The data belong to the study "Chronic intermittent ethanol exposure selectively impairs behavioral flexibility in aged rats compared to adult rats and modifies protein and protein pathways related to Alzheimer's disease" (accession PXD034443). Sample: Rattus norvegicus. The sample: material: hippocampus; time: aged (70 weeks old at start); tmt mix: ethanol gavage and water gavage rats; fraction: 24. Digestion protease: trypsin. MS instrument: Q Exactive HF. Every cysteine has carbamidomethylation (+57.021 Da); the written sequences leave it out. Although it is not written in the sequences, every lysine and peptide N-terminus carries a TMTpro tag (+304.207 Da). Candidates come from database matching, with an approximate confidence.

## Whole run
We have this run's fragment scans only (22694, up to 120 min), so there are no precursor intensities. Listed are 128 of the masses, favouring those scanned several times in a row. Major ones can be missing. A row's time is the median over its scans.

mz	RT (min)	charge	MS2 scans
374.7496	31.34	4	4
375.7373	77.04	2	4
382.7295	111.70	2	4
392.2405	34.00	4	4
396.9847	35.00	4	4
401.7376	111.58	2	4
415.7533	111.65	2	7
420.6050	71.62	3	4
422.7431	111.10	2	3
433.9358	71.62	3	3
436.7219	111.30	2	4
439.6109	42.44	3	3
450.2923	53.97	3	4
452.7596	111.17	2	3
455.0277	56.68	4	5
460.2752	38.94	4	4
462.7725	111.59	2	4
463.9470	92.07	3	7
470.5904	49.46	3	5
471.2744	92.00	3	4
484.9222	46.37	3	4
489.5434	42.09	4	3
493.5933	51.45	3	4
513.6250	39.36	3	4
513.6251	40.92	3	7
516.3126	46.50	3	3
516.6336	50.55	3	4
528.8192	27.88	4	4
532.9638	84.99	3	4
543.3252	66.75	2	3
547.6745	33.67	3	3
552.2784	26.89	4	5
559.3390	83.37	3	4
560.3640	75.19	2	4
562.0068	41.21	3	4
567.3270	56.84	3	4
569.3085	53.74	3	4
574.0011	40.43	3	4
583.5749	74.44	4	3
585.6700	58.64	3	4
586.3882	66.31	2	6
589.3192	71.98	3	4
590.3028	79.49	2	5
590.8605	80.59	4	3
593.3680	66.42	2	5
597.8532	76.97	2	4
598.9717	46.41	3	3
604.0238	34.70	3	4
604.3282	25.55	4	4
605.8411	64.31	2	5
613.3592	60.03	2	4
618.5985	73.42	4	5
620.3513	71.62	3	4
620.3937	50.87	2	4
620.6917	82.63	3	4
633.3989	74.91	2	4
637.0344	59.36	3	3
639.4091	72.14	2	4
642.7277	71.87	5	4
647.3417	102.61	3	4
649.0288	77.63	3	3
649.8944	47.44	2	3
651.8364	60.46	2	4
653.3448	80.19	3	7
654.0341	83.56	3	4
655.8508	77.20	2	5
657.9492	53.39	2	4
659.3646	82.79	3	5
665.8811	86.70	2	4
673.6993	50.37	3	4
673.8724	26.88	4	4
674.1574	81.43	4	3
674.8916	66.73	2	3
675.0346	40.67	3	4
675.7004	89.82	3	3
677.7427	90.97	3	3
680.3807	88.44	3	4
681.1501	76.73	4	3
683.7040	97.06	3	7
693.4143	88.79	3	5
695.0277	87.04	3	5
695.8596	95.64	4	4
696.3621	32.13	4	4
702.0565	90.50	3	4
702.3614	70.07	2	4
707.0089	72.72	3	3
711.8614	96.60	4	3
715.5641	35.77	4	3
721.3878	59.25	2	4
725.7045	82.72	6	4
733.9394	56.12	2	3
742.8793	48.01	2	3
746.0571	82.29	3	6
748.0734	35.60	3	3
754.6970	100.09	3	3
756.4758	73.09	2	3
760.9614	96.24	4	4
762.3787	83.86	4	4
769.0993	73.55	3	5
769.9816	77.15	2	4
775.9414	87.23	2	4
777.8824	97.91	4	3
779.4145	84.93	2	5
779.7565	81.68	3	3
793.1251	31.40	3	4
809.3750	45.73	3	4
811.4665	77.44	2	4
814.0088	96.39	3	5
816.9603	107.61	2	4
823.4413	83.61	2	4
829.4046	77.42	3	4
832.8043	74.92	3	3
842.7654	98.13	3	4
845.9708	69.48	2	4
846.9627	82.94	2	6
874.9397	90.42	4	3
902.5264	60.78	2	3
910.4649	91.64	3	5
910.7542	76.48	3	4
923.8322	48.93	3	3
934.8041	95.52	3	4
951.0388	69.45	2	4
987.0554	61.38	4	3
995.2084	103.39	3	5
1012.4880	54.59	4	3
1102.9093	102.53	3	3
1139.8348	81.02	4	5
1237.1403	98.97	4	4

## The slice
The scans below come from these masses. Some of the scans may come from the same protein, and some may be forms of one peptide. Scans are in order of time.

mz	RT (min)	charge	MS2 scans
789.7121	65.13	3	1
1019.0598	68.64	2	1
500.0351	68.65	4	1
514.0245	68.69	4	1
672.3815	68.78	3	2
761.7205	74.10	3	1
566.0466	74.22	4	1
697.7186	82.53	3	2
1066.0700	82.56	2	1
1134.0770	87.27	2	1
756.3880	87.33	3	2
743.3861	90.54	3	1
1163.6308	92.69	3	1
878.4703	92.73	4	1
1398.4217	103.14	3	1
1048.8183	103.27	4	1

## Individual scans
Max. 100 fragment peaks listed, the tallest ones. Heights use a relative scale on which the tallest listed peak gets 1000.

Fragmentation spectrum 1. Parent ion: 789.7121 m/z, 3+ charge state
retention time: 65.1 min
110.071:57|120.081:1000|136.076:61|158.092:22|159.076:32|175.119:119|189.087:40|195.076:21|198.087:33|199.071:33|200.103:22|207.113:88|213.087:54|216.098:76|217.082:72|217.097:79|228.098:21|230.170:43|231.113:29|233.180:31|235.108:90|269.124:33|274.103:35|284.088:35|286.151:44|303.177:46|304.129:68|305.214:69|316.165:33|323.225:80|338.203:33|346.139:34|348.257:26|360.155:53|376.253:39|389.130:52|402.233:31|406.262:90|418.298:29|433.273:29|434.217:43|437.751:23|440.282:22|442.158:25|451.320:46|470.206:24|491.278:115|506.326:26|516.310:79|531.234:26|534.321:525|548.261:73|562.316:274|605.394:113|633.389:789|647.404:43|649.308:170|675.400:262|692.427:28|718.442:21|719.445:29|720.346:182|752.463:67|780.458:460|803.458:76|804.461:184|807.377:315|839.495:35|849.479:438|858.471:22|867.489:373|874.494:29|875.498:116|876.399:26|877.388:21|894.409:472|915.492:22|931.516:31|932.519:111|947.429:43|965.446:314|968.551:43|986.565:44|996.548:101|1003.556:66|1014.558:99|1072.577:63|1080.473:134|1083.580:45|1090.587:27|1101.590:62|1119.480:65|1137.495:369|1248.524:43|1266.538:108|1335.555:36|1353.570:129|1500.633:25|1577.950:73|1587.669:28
Best hit: TQVFSFSEGDASSATNMQR
P(correct): 99%
From: FAST kinase domain-containing protein 2, mitochondrial (Fastkd2, Q5M7V7)
Interpreted peaks:
| m/z | ion |
|---|---|
| 120.08 | F immonium |
| 633.39 | b3 |
| 534.32 | b2 |
| 894.41 | y8 |
| 780.46 | b4 |
| 849.48 | b5-H2O |
| 867.49 | b5 |
| 1137.50 | y11 |
| 807.38 | y7 |
| 965.45 | y9 |
| 720.35 | y6 |
| 649.31 | y5 |
| 1080.47 | y10 |
| 1353.57 | y13 |
| 175.12 | y1 |
| 605.39 | a3 |
| 1266.54 | y12 |
| 996.55 | b6-H2O |
| 1014.56 | b6 |
| 406.26 | b1 |
| 235.11 | int(FS) |
| 207.11 | int(FS-CO) |
| 217.10 | int(FS-H2O) |
| 516.31 | b2-H2O |
| 216.10 | int(TN) |
| 548.26 | y4 |
| 217.08 | int(SE) |
| 305.21 | cleaved tag |
| 752.46 | a4 |
| 1119.48 | y11-H2O |
| 1101.59 | b7 |
| 389.13 | int(SEGD) |
| 303.18 | y2 |
| 1083.58 | b7-H2O |
| 286.15 | y2-NH3 |
| 986.57 | a6 |
| 1248.52 | y12-H2O |
| 434.22 | y3 |
| 947.43 | y9-H2O |
| 189.09 | int(SE-CO) |
| 1335.56 | y13-H2O |
| 839.50 | a5 |
| 274.10 | int(SEG) |
| 199.07 | int(SE-H2O) |
| 198.09 | int(TN-H2O) |
| 159.08 | int(AS) |
| 1587.67 | y15 |
| 531.23 | y4-NH3 |
| 876.40 | y8-H2O |
| 506.33 | a2 |
| 1500.63 | y14 |
| 158.09 | y1-NH3 |
| 877.39 | y8-NH3 |

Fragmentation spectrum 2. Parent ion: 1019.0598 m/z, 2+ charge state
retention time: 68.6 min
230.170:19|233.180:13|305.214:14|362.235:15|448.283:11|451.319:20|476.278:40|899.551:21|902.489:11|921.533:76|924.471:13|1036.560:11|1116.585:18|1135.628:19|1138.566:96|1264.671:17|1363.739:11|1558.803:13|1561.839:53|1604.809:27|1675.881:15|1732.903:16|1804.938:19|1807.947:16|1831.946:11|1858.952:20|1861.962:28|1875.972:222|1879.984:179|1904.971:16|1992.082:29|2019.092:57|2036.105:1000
Best hit: no peptide assigned

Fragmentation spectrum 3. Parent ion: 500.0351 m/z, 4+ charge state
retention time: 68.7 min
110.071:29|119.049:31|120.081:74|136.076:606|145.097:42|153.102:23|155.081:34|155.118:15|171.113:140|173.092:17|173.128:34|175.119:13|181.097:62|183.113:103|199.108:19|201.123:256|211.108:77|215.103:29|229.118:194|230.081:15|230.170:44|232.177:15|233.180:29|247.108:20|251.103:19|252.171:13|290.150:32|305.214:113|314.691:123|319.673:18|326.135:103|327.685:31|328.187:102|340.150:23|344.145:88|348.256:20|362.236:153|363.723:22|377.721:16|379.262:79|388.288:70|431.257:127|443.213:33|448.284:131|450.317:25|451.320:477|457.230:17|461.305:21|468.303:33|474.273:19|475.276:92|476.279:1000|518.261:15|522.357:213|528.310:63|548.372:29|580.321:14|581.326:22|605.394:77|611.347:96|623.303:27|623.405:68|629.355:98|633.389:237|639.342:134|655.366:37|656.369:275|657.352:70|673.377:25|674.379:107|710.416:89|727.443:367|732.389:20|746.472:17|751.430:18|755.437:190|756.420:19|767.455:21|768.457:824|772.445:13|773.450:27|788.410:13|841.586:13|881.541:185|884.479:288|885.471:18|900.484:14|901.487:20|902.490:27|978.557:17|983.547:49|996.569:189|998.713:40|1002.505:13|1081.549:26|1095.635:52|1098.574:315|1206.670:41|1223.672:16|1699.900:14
Best hit: GNPTVEVDLYT[Dehydrated]AK
P(correct): 50%
Alternative assignments: GNPTVEVD[Dehydrated]LYTAK, 15%
From: Alpha-enolase (Eno1, P04764), if the peptide is right
Interpreted peaks (top candidate):
| m/z | ion |
|---|---|
| 476.28 | b2 |
| 768.46 | y4 |
| 136.08 | Y immonium |
| 451.32 | y1 |
| 1098.57 | b8-H2O |
| 884.48 | b6-H2O |
| 656.37 | b4-H2O |
| 201.12 | int(TV) |
| 522.36 | y2 |
| 229.12 | int(VE) |
| 755.44 | b5-H2O |
| 996.57 | y6 |
| 881.54 | y5 |
| 362.24 | b1 |
| 171.11 | int(PT-CO) |
| 448.28 | a2 |
| 305.21 | cleaved tag |
| 674.38 | b4 |
| 326.14 | int(EVD-H2O) |
| 183.11 | int(TV-H2O) |
| 328.19 | int(VEV) |
| 344.15 | int(EVD) |
| 605.39 | y3 |
| 211.11 | int(VE-H2O) |
| 657.35 | b4-NH3 |
| 181.10 | int(PT-H2O) |
| 1095.64 | y7 |
| 983.55 | b7-H2O |
| 1206.67 | y8-H2O |
| 155.08 | int(T[Dehydrated]A) |
| 173.13 | int(TV-CO) |
| 443.21 | int(VEVD) |
| 215.10 | int(VD) |
| 773.45 | b5 |
| 902.49 | b6 |
| 247.11 | int(YT[Dehydrated]) |
| 199.11 | int(PT) |
| 756.42 | b5-NH3 |
| 751.43 | y4-NH3 |
| 885.47 | b6-NH3 |
| 978.56 | y6-H2O |
| 457.23 | int(EVDL) |

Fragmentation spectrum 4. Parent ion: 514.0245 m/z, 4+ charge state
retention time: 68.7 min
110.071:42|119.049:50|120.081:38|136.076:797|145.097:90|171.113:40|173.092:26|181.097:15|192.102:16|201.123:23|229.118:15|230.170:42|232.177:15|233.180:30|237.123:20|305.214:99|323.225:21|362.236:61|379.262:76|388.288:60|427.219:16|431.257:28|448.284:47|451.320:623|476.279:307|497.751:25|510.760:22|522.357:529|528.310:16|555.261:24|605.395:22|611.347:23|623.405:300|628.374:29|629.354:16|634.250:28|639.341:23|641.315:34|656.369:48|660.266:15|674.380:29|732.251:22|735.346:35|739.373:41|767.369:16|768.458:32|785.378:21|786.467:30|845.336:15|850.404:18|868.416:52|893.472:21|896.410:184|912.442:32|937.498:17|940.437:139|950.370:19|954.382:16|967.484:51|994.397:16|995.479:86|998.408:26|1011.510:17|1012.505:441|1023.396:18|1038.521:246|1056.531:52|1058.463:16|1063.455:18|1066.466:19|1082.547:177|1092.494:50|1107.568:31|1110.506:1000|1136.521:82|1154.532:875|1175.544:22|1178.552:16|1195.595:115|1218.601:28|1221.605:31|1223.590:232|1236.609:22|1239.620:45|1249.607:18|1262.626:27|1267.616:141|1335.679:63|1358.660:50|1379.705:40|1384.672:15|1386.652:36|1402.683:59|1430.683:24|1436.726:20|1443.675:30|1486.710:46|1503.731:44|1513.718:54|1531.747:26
Best hit: GNPTVEVDLYTAK, carrying a calcium ion in place of two protons (+37.947 Da) at an undetermined site
P(correct): 90%
From: Alpha-enolase (Eno1, P04764)
Interpreted peaks:
| m/z | ion |
|---|---|
| 1154.53 | b8 |
| 136.08 | Y immonium |
| 451.32 | y1 |
| 522.36 | y2 |
| 476.28 | b2 |
| 623.41 | y3 |
| 1267.62 | b9 |
| 940.44 | b6 |
| 305.21 | cleaved tag |
| 145.10 | int(TA-CO) |
| 1136.52 | b8-H2O |
| 362.24 | b1 |
| 1402.68 | a10 |
| 1513.72 | b11-H2O |
| 656.37 | b4-H2O |
| 448.28 | a2 |
| 1239.62 | a9 |
| 1379.71 | y9 |
| 768.46 | y4-H2O |
| 912.44 | a6 |
| 786.47 | y4 |
| 674.38 | b4 |
| 1262.63 | y8-H2O |
| 173.09 | int(TA) |
| 1430.68 | b10 |
| 201.12 | int(TV) |
| 605.40 | y3-H2O |
| 1249.61 | b9-H2O |
| 229.12 | int(DL) |

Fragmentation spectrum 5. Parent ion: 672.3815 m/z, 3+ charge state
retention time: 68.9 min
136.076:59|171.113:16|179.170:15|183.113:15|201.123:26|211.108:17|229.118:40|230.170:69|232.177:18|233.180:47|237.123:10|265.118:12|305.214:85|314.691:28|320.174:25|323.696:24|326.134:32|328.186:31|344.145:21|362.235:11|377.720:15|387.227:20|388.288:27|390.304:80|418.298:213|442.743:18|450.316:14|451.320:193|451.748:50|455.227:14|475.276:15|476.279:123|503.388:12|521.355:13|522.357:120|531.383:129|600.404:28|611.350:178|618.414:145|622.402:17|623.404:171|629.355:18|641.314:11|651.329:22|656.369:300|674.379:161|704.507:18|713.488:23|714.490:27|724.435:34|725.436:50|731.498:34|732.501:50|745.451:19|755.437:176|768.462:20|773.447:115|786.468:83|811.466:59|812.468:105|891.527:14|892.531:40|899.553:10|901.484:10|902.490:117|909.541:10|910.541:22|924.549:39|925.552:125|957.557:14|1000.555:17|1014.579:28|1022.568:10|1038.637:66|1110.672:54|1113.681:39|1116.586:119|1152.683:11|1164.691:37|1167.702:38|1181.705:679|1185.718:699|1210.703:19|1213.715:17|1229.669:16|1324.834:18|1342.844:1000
Compared with scan 4, the neutral mass is about 37.95 Da lighter. The peaks in common include scan 4's b1, b2, b4, y1, y2, y3 and y4. Shifted by that mass: that scan's b6 to 902.49, b8 to 1116.59, b9 to 1229.67.
Best hit: GNPTVEVDLYTAK
P(correct): 99%
From: Alpha-enolase (Eno1, P04764)
Interpreted peaks:
| m/z | ion |
|---|---|
| 656.37 | b4-H2O |
| 451.32 | y1 |
| 755.44 | b5-H2O |
| 623.40 | y3 |
| 674.38 | b4 |
| 476.28 | b2 |
| 522.36 | y2 |
| 1116.59 | b8 |
| 902.49 | b6 |
| 773.45 | b5 |
| 305.21 | cleaved tag |
| 786.47 | y4 |
| 136.08 | Y immonium |
| 326.13 | int(EVD-H2O) |
| 328.19 | int(VEV) |
| 1014.58 | y6 |
| 344.15 | int(EVD) |
| 768.46 | y4-H2O |
| 745.45 | a5 |
| 1229.67 | b9 |
| 641.31 | int(PTVEVD) |
| 362.24 | b1 |
| 899.55 | y5 |

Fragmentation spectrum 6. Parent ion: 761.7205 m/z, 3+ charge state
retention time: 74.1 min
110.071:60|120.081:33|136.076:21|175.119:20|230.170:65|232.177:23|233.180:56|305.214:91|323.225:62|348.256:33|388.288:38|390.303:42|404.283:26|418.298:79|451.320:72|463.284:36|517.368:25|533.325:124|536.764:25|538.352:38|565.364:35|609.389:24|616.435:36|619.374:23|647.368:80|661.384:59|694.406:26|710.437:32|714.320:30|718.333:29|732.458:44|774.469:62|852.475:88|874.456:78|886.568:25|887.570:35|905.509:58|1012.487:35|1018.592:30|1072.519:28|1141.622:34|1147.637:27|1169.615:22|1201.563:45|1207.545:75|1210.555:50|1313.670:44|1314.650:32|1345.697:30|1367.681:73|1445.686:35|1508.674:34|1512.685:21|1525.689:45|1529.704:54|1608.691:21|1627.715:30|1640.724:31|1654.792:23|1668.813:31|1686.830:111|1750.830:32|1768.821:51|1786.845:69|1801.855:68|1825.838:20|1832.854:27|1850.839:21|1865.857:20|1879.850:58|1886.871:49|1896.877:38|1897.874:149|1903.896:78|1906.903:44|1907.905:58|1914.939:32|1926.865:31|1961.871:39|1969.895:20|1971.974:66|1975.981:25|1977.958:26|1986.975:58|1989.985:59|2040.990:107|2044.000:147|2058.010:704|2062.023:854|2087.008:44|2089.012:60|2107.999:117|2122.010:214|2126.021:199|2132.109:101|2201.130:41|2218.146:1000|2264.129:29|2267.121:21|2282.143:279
Best hit: IDQLMIEM[Oxidation]DGTENK and a sodium ion in place of a proton (+21.982 Da), position not fixed by the fragments
P(correct): 40%
From: Alpha-enolase (Eno1, P04764), if the peptide is right
Interpreted peaks:
| m/z | ion |
|---|---|
| 533.33 | b2 |
| 1686.83 | y12-CH4SO |
| 305.21 | cleaved tag |
| 852.48 | y5 |
| 418.30 | b1 |
| 1367.68 | b9-CH4SO |
| 451.32 | y1 |
| 1801.86 | y13-CH4SO |
| 774.47 | b4 |
| 661.38 | b3 |
| 905.51 | b5 |
| 1201.56 | y8-CH4SO |
| 390.30 | a1 |
| 1445.69 | y10-CH4SO |
| 565.36 | y2 |
| 1141.62 | a7 |
| 1750.83 | y12 |
| 1314.65 | y9-CH4SO |
| 1018.59 | b6 |
| 694.41 | y3 |
| 1654.79 | b12-CH4SO |
| 1169.62 | b7 |
| 1865.86 | y13 |

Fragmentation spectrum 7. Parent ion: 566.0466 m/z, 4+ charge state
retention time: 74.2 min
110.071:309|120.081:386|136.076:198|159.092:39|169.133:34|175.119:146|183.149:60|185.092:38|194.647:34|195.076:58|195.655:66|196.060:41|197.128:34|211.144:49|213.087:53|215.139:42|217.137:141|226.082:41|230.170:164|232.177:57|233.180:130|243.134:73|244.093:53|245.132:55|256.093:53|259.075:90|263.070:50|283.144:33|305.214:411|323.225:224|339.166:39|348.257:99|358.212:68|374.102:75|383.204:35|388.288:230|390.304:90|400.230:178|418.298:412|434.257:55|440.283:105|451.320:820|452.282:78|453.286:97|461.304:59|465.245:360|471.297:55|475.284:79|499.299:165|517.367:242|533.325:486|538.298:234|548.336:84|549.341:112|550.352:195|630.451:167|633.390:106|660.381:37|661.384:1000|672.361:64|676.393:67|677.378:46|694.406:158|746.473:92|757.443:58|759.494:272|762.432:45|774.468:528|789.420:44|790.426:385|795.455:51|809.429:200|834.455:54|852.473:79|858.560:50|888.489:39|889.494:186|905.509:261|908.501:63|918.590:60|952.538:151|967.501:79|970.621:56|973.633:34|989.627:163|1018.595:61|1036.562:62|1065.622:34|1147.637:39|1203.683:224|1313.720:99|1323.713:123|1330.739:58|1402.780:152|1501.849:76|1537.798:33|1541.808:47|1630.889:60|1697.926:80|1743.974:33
Best hit: IDQLMIEM[Oxidation]DGTENK
P(correct): 99%
From: Alpha-enolase (Eno1, P04764)
Interpreted peaks:
| m/z | ion |
|---|---|
| 661.38 | b3 |
| 451.32 | y1 |
| 774.47 | b4 |
| 533.33 | b2 |
| 418.30 | b1 |
| 305.21 | cleaved tag |
| 905.51 | b5 |
| 694.41 | y3 |
| 633.39 | a3 |
| 746.47 | a4 |
| 390.30 | a1 |
| 548.34 | y2-NH3 |
| 852.47 | y5 |
| 967.50 | y6 |
| 676.39 | y3-H2O |
| 1018.60 | b6 |
| 757.44 | b4-NH3 |
| 795.46 | y4 |
| 677.38 | y3-NH3 |
| 888.49 | b5-NH3 |
| 1147.64 | b7 |

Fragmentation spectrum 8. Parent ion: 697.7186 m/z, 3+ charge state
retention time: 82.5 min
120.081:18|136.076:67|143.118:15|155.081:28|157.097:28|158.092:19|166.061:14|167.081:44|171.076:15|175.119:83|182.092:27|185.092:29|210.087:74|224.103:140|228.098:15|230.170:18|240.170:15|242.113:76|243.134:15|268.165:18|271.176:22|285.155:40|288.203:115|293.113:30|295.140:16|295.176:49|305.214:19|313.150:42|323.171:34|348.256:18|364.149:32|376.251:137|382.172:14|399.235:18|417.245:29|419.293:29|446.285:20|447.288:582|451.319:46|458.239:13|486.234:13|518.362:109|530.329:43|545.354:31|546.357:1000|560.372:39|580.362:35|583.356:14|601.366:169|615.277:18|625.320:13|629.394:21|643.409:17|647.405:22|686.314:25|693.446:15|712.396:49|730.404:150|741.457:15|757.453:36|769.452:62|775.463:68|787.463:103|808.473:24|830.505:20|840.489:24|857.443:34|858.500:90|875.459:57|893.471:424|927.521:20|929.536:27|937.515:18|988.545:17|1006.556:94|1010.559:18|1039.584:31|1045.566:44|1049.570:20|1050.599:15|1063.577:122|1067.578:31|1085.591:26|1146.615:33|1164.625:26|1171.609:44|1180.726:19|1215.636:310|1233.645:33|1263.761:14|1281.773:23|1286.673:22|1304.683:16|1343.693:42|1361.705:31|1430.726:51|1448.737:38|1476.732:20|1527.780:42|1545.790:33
Best hit: AAVPSGAS[Dehydrated]TGIYEALELR
P(correct): 75%
Alternative assignments: AAVPSGAST[Dehydrated]GIYEALELR, 15%
From: Alpha-enolase (Eno1, P04764) (or a close relative)
Interpreted peaks (top candidate):
| m/z | ion |
|---|---|
| 546.36 | b3 |
| 447.29 | b2 |
| 893.47 | y7 |
| 1215.64 | y11-H2O |
| 601.37 | y5 |
| 730.40 | y6 |
| 224.10 | int(PSG-H2O) |
| 376.25 | b1 |
| 1063.58 | y9 |
| 288.20 | y2 |
| 518.36 | a3 |
| 787.46 | b6 |
| 1006.56 | y8 |
| 858.50 | b7 |
| 175.12 | y1 |
| 242.11 | int(PSG) |
| 210.09 | int(S[Dehydrated]TG-H2O) |
| 136.08 | Y immonium |
| 769.45 | b6-H2O |
| 875.46 | y7-H2O |
| 1430.73 | y14-H2O |
| 712.40 | y6-H2O |
| 167.08 | int(PS-H2O) |
| 1045.57 | y9-H2O |
| 530.33 | y4 |
| 1343.69 | y13-H2O |
| 1527.78 | y15-H2O |
| 313.15 | int(PSGA) |
| 1448.74 | y14 |
| 1233.65 | y11 |
| 1146.62 | y10-H2O |
| 1545.79 | y15 |
| 364.15 | int(YEA) |
| 1361.71 | y13 |
| 1067.58 | b10-H2O |
| 293.11 | int(YE) |
| 185.09 | int(PS) |
| 417.25 | y3 |
| 419.29 | a2 |
| 157.10 | int(PS-CO) |
| 1085.59 | b10 |
| 1164.63 | y10 |
| 840.49 | b7-H2O |
| 1286.67 | y12-H2O |
| 271.18 | y2-NH3 |
| 830.51 | a7 |
| 927.52 | b8 |
| 158.09 | y1-NH3 |
| 305.21 | cleaved tag |
| 348.26 | a1 |
| 399.24 | y3-H2O |
| 268.17 | int(AVP) |
| 1010.56 | b9-H2O |
| 988.55 | y8-H2O |
| 643.41 | b4 |
| 1304.68 | y12 |
| 171.08 | int(S[Dehydrated]T) |
| 243.13 | int(LE) |
| 228.10 | int(S[Dehydrated]TG) |
| 583.36 | y5-H2O |
| 382.17 | int(PSGAS[Dehydrated]) |

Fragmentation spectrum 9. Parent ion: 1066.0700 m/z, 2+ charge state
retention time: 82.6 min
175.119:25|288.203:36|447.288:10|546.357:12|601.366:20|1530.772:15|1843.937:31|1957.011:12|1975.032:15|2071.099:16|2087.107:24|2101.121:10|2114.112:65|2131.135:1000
Best hit: AAVPSGASTGIYEALELR, carrying a sodium ion in place of a proton (+21.982 Da) at an undetermined site
P(correct): 40%
From: Alpha-enolase (Eno1, P04764) (or a close relative), if the peptide is right
Interpreted peaks:
| m/z | ion |
|---|---|
| 2131.14 | p |
| 288.20 | y2 |
| 1843.94 | b16 |
| 175.12 | y1 |
| 601.37 | y5 |
| 1530.77 | b13 |
| 546.36 | b3 |
| 1957.01 | b17 |
| 447.29 | b2 |

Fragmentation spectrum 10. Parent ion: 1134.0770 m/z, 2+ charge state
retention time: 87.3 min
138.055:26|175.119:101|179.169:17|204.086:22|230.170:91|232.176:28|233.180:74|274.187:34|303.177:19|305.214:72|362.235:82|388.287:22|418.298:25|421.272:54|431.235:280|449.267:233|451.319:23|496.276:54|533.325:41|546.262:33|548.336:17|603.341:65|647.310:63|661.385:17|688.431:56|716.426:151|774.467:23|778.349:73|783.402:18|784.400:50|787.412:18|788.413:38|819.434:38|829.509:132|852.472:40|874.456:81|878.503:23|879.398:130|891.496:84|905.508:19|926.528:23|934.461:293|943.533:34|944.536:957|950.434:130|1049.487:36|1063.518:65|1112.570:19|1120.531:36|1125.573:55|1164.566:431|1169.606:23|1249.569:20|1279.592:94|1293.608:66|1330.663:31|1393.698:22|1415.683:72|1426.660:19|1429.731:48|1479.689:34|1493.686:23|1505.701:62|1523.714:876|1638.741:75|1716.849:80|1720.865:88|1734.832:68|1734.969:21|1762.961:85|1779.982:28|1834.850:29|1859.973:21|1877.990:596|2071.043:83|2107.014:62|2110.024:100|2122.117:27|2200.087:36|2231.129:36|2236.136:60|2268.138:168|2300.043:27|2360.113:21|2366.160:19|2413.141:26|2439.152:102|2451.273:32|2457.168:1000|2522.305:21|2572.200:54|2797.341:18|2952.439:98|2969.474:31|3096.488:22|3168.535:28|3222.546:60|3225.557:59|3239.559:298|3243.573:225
Best hit: IDQLMIEMDGTENK with a sodium ion in place of a proton (+21.982 Da); the site is not settled
P(correct): 40%
From: Alpha-enolase (Eno1, P04764), if the peptide is right
Interpreted peaks:
| m/z | ion |
|---|---|
| 1415.68 | b9 |
| 305.21 | cleaved tag |
| 1734.83 | y12 |
| 1125.57 | p-NH3^2+ |
| 533.33 | b2 |
| 852.47 | y5 |
| 1120.53 | y7 |
| 418.30 | b1 |
| 774.47 | b4 |
| 1493.69 | y10 |
| 451.32 | y1 |
| 1249.57 | y8 |
| 905.51 | b5 |
| 661.39 | b3 |
| 548.34 | y2-NH3 |

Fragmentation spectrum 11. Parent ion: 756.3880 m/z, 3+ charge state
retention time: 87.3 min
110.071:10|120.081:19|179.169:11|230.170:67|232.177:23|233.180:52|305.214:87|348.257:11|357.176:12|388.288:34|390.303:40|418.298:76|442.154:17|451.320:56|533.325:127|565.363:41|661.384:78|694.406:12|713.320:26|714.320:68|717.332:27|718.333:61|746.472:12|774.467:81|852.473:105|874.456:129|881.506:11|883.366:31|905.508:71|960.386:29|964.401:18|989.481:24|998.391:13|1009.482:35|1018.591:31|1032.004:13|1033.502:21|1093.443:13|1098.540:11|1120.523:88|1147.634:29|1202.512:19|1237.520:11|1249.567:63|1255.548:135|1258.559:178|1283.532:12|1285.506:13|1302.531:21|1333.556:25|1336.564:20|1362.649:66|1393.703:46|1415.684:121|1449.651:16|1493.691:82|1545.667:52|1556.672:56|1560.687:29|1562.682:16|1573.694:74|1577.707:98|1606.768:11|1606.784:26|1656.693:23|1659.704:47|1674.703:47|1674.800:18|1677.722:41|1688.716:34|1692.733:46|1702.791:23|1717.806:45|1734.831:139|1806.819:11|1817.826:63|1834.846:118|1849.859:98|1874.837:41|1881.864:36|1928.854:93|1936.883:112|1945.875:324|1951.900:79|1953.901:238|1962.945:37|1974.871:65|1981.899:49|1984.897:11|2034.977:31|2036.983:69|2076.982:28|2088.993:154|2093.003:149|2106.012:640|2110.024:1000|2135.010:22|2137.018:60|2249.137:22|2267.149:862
Against scan 7, the neutral mass is about 5.98 Da heavier. Shared peaks include scan 7's b3, b4, b5, b6, b7, y1, y3 and y5.
Best hit: IDQLMIEMDGTENK + a sodium ion in place of a proton (+21.982 Da) (site open)
P(correct): 90%
From: Alpha-enolase (Eno1, P04764)
Interpreted peaks:
| m/z | ion |
|---|---|
| 2267.15 | p |
| 1734.83 | y12 |
| 533.33 | b2 |
| 1415.68 | b9 |
| 852.47 | y5 |
| 1849.86 | y13 |
| 1120.52 | y7 |
| 305.21 | cleaved tag |
| 1493.69 | y10 |
| 774.47 | b4 |
| 661.38 | b3 |
| 418.30 | b1 |
| 905.51 | b5 |
| 1362.65 | y9 |
| 1249.57 | y8 |
| 451.32 | y1 |
| 1717.81 | y12-NH3 |
| 565.36 | y2 |
| 390.30 | a1 |
| 1018.59 | b6 |
| 1147.63 | b7 |
| 989.48 | y6 |
| 1702.79 | b12 |
| 1674.80 | a12 |
| 746.47 | a4 |
| 694.41 | y3 |
| 1606.77 | y11 |

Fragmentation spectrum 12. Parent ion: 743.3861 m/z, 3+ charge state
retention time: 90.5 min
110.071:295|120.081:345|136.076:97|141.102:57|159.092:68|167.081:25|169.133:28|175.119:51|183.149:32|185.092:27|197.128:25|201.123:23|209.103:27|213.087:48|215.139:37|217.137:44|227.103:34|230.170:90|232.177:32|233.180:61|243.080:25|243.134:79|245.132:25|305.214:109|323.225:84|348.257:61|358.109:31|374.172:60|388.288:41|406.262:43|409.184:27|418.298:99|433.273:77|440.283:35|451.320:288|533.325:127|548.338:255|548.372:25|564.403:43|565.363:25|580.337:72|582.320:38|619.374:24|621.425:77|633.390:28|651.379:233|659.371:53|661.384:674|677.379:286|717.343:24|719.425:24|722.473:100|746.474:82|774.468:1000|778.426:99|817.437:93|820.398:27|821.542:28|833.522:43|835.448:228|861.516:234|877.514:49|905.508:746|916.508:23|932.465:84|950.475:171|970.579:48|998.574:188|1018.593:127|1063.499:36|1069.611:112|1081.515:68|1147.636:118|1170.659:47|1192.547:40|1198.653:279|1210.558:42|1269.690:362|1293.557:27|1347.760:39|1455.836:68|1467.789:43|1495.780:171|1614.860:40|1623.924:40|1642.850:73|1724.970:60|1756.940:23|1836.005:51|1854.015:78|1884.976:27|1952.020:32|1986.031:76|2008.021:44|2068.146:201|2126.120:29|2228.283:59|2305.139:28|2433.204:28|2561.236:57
Relative to scan 7, the neutral mass is about 33.02 Da lighter. Shared peaks include that scan's b1, b2, b3, b4, b5, b6, b7 and y1.
Best hit: IDQLMIEMDGTEN[Ammonia-loss]K
P(correct): 75%
From: Alpha-enolase (Eno1, P04764), if the peptide is right
Interpreted peaks:
| m/z | ion |
|---|---|
| 774.47 | b4 |
| 905.51 | b5 |
| 661.38 | b3 |
| 451.32 | y1 |
| 677.38 | y3 |
| 548.34 | y2 |
| 835.45 | y5 |
| 950.48 | y6 |
| 1018.59 | b6 |
| 533.33 | b2 |
| 1147.64 | b7 |
| 305.21 | cleaved tag |
| 418.30 | b1 |
| 778.43 | y4 |
| 817.44 | y5-H2O |
| 932.47 | y6-H2O |
| 746.47 | a4 |
| 243.13 | int(IE) |
| 1081.52 | y7 |
| 374.17 | int(MIE) |
| 659.37 | y3-H2O |
| 877.51 | a5 |
| 217.14 | int(LM-CO) |
| 1210.56 | y8 |
| 1192.55 | y8-H2O |
| 215.14 | int(IE-CO) |
| 1063.50 | y7-H2O |
| 633.39 | a3 |
| 245.13 | int(LM) |

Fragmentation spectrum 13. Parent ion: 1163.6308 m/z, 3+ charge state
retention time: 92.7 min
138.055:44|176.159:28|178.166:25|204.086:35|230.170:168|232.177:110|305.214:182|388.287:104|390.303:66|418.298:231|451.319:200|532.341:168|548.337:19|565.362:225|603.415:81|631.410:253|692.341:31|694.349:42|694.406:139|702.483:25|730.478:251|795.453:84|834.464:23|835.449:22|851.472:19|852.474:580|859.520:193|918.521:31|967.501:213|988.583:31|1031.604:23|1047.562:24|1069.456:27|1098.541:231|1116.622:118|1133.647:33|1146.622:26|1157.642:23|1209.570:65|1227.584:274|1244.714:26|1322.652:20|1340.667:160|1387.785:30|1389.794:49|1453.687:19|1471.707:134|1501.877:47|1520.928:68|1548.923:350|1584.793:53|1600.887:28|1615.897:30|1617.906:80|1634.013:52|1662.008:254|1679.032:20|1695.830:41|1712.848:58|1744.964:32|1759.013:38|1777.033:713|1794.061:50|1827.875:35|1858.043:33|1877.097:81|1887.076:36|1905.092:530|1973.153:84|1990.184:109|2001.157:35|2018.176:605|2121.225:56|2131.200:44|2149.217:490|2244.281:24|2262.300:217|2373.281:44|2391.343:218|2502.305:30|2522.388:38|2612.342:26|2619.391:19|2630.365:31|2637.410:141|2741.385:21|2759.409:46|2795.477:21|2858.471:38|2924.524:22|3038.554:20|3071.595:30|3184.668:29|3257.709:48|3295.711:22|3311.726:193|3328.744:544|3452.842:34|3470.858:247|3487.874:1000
Relative to scan 11, the neutral mass is about 1221.73 Da heavier. Shared peaks include that scan's b1, y1, y2, y3 and y5. Moved by the same mass: scan 11's b9 to 2637.41 (b17 here), b12 to 2924.52 (b20 here), y13 to 3071.60 (y21 here).
Best hit: LNVVEQEKIDQLMIEMDGTENK
P(correct): 99%
From: Alpha-enolase (Eno1, P04764)
Interpreted peaks:
| m/z | ion |
|---|---|
| 1777.03 | b10 |
| 2018.18 | b12 |
| 852.47 | y5 |
| 1905.09 | b11 |
| 2149.22 | b13 |
| 1548.92 | b8 |
| 1227.58 | y8 |
| 1662.01 | b9 |
| 631.41 | b3 |
| 730.48 | b4 |
| 418.30 | b1 |
| 1098.54 | y7 |
| 565.36 | y2 |
| 2391.34 | b15 |
| 2262.30 | b14 |
| 967.50 | y6 |
| 451.32 | y1 |
| 859.52 | b5 |
| 305.21 | cleaved tag |
| 532.34 | b2 |
| 1340.67 | y9 |
| 2637.41 | b17 |
| 694.41 | y3 |
| 1471.71 | y10 |
| 1116.62 | b7 |
| 1990.18 | a12 |
| 795.45 | y4 |
| 1877.10 | a11 |
| 603.42 | a3 |
| 1520.93 | a8 |
| 390.30 | a1 |
| 1209.57 | y8-H2O |
| 1712.85 | y12 |
| 2121.23 | a13 |
| 1584.79 | y11 |
| 1634.01 | a9 |
| 2759.41 | y18 |
| 2373.28 | y15 |
| 2131.20 | b13-H2O |
| 1695.83 | y12-NH3 |
| 2522.39 | b16 |
| 2858.47 | y19 |
| 1759.01 | b10-H2O |
| 1887.08 | b11-H2O |
| 2001.16 | b12-NH3 |
| 1827.88 | y13 |
| 2630.37 | y17 |
| 2502.31 | y16 |
| 3071.60 | y21 |
| 2612.34 | y17-H2O |
| 702.48 | a4 |
| 2244.28 | b14-H2O |
| 834.46 | y5-H2O |
| 2924.52 | b20 |
| 835.45 | y5-NH3 |
| 2741.39 | y18-H2O |
| 2795.48 | b19 |
| 3038.55 | b21 |
| 1322.65 | y9-H2O |
| 1453.69 | y10-H2O |
| 2619.39 | b17-H2O |
| 548.34 | y2-NH3 |

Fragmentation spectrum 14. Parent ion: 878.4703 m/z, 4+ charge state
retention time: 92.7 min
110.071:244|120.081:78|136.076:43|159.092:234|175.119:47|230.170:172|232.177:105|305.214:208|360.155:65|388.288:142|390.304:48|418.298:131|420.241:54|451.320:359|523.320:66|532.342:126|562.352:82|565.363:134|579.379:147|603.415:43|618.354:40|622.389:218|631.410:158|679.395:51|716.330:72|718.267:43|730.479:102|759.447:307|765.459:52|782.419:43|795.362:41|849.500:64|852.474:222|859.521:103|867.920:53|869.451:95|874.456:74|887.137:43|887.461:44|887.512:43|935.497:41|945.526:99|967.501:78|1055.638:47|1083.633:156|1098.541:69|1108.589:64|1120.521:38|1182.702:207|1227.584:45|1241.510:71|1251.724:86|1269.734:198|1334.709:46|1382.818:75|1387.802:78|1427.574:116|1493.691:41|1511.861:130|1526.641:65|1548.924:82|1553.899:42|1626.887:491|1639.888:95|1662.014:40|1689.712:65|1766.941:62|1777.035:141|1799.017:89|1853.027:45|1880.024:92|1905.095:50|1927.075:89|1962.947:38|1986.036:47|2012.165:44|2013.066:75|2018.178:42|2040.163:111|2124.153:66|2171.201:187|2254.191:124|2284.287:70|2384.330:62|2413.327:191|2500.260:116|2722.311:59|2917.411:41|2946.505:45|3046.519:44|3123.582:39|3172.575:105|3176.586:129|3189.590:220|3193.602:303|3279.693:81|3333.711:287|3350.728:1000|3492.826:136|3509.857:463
Best hit: no confident match

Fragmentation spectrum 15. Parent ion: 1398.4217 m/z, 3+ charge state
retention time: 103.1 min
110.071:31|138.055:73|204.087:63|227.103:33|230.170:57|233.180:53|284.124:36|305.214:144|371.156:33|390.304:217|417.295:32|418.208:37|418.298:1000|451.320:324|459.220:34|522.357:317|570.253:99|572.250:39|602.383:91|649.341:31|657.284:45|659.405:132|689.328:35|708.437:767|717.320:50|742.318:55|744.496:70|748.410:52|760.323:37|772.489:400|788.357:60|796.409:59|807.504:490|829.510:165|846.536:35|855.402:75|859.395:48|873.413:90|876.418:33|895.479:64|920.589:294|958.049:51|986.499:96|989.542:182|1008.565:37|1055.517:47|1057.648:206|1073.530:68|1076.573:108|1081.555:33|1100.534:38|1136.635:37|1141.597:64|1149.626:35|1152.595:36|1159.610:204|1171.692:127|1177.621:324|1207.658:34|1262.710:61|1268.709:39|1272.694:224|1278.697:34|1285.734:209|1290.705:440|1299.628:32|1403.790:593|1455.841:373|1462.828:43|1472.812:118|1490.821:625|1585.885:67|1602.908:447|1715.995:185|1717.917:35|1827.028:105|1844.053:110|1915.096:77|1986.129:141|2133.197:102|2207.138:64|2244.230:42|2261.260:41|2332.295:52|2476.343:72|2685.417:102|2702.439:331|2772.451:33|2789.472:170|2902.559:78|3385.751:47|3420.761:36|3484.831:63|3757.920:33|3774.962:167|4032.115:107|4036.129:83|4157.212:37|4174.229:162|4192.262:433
Best hit: LPSGIGCSTILSPEGSAQFAAQIFGLNNHLVWAK selected as M+1
P(correct): 99%
From: Bifunctional phosphoribosylaminoimidazole carboxylase/phosphoribosylaminoimidazole succinocarboxamide synthetase (Paics, P51583)
Interpreted peaks:
| m/z | ion |
|---|---|
| 418.30 | b1 |
| 708.44 | y3 |
| 1490.82 | b12 |
| 1403.79 | b11 |
| 807.50 | y4 |
| 1602.91 | y11 |
| 1290.71 | b10 |
| 4192.26 | p |
| 772.49 | b5 |
| 1455.84 | y10 |
| 2702.44 | y22 |
| 451.32 | y1 |
| 1177.62 | b9 |
| 522.36 | y2 |
| 920.59 | y5 |
| 1272.69 | b10-H2O |
| 390.30 | a1 |
| 1285.73 | y8 |
| 1057.65 | y6 |
| 1159.61 | b9-H2O |
| 1716.00 | y12 |
| 989.54 | b7 |
| 2789.47 | y23 |
| 3774.96 | y33 |
| 829.51 | b6 |
| 305.21 | cleaved tag |
| 1986.13 | y15 |
| 659.41 | b4 |
| 1171.69 | y7 |
| 1472.81 | b12-H2O |
| 1844.05 | y13 |
| 1076.57 | b8 |
| 1827.03 | y13-NH3 |
| 2685.42 | y22-NH3 |
| 2133.20 | y16 |
| 570.25 | int(PEGSAQ) |
| 602.38 | b3 |
| 2902.56 | y24 |
| 1915.10 | y14 |
| 2476.34 | y20 |
| 744.50 | a5 |
| 1585.89 | y11-NH3 |
| 2207.14 | b19 |
| 3484.83 | b31 |
| 1262.71 | a10 |
| 2332.30 | y18 |
| 958.05 | y14^2+ |
| 3385.75 | b30 |
| 1462.83 | a12 |
| 2244.23 | y17-NH3 |
| 2261.26 | y17 |
| 572.25 | int(PSGIGC) |
| 1268.71 | y8-NH3 |
| 418.21 | int(AQFA) |
| 284.12 | int(PEG) |
| 3420.76 | y29 |
| 1149.63 | a9 |
| 2772.45 | y23-NH3 |
| 227.10 | int(PE) |
| 3757.92 | y33-NH3 |
| 371.16 | int(SPEG) |
| 110.07 | H immonium |

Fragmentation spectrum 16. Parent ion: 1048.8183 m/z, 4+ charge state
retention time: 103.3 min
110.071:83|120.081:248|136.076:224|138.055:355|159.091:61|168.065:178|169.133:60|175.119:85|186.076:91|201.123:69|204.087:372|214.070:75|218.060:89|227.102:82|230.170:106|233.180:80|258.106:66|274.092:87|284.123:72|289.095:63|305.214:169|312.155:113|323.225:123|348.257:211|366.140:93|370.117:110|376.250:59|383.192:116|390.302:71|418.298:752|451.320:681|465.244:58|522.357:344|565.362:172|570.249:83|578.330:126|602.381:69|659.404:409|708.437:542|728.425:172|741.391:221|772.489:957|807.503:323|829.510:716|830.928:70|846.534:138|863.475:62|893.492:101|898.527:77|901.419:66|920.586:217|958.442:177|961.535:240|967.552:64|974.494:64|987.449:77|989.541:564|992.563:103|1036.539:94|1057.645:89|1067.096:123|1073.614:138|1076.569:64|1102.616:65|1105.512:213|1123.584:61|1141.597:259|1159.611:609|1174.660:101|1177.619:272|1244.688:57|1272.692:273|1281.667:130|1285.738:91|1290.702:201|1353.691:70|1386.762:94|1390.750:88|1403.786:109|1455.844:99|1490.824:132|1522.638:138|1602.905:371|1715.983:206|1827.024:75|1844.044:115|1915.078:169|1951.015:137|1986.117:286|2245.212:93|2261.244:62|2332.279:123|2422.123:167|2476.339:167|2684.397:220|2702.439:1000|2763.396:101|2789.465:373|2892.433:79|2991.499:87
Best hit: LPSGIGCSTILSPEGSAQFAAQIFGLNNHLVWAK
P(correct): 99%
From: Bifunctional phosphoribosylaminoimidazole carboxylase/phosphoribosylaminoimidazole succinocarboxamide synthetase (Paics, P51583)
Interpreted peaks:
| m/z | ion |
|---|---|
| 2702.44 | y22 |
| 772.49 | b5 |
| 418.30 | b1 |
| 829.51 | b6 |
| 451.32 | y1 |
| 1159.61 | b9-H2O |
| 989.54 | b7 |
| 708.44 | y3 |
| 659.40 | b4 |
| 2789.47 | y23 |
| 1602.91 | y11 |
| 522.36 | y2 |
| 807.50 | y4 |
| 1986.12 | y15 |
| 1272.69 | b10-H2O |
| 1177.62 | b9 |
| 120.08 | F immonium |
| 2684.40 | y22-H2O |
| 920.59 | y5 |
| 1715.98 | y12 |
| 1290.70 | b10 |
| 728.43 | y10^2+ |
| 1915.08 | y14 |
| 305.21 | cleaved tag |
| 2476.34 | y20 |
| 1490.82 | b12 |
| 1067.10 | y16^2+ |
| 2332.28 | y18 |
| 1844.04 | y13 |
| 1403.79 | b11 |
| 1455.84 | y10 |
| 1285.74 | y8 |
| 1057.65 | y6 |
| 218.06 | int(GC) |
| 570.25 | int(PEGSAQ) |
| 110.07 | H immonium |
| 227.10 | int(PE) |
| 1827.02 | y13-NH3 |
| 284.12 | int(PEG) |
| 390.30 | a1 |
| 602.38 | b3 |
| 201.12 | int(LS) |
| 1076.57 | b8 |
| 2261.24 | y17 |
| 159.09 | W immonium |

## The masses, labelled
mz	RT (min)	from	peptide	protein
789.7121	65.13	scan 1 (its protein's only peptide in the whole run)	TQVFSFSEGDASSATNMQR	Fastkd2 (rests on one peptide)
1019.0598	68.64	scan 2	not assigned	-
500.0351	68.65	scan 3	GNPTVEVDLYT[Dehydrated]AK (only a guess)	Eno1, if the peptide is right
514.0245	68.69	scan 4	GNPTVEVDLYTAK with a calcium ion in place of two protons (+37.947 Da); the site is not settled	Eno1
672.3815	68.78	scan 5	GNPTVEVDLYTAK	Eno1
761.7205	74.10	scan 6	IDQLMIEM[Oxidation]DGTENK plus a sodium ion in place of a proton (+21.982 Da), site not determined (only a guess)	Eno1, if the peptide is right
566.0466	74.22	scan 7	IDQLMIEM[Oxidation]DGTENK	Eno1
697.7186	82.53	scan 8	AAVPSGAS[Dehydrated]TGIYEALELR (site uncertain)	Eno1 (or a close relative)
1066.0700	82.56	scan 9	AAVPSGASTGIYEALELR with a sodium ion in place of a proton (+21.982 Da); the site is not settled (only a guess)	Eno1 (or a close relative), if the peptide is right
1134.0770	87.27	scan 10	IDQLMIEMDGTENK + a sodium ion in place of a proton (+21.982 Da) (site open) (only a guess)	Eno1, if the peptide is right
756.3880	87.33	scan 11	IDQLMIEMDGTENK plus a sodium ion in place of a proton (+21.982 Da), site not determined	Eno1
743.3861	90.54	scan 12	IDQLMIEMDGTEN[Ammonia-loss]K (uncertain)	Eno1, if the peptide is right
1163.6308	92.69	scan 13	LNVVEQEKIDQLMIEMDGTENK	Eno1
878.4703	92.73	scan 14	not assigned	-
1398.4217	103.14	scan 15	LPSGIGCSTILSPEGSAQFAAQIFGLNNHLVWAK selected as M+1	Paics
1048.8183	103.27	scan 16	LPSGIGCSTILSPEGSAQFAAQIFGLNNHLVWAK	Paics

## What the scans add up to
- Scans 4, 5, 7, 8, 11 and 13: 4 peptides of Alpha-enolase (Eno1, P04764). These scans cover residues 16-28, 33-50 and 82-103 of its 434 residues. 1 of the peptides could also come from a close relative. Scans 3, 6, 9, 10 and 12 may belong here too.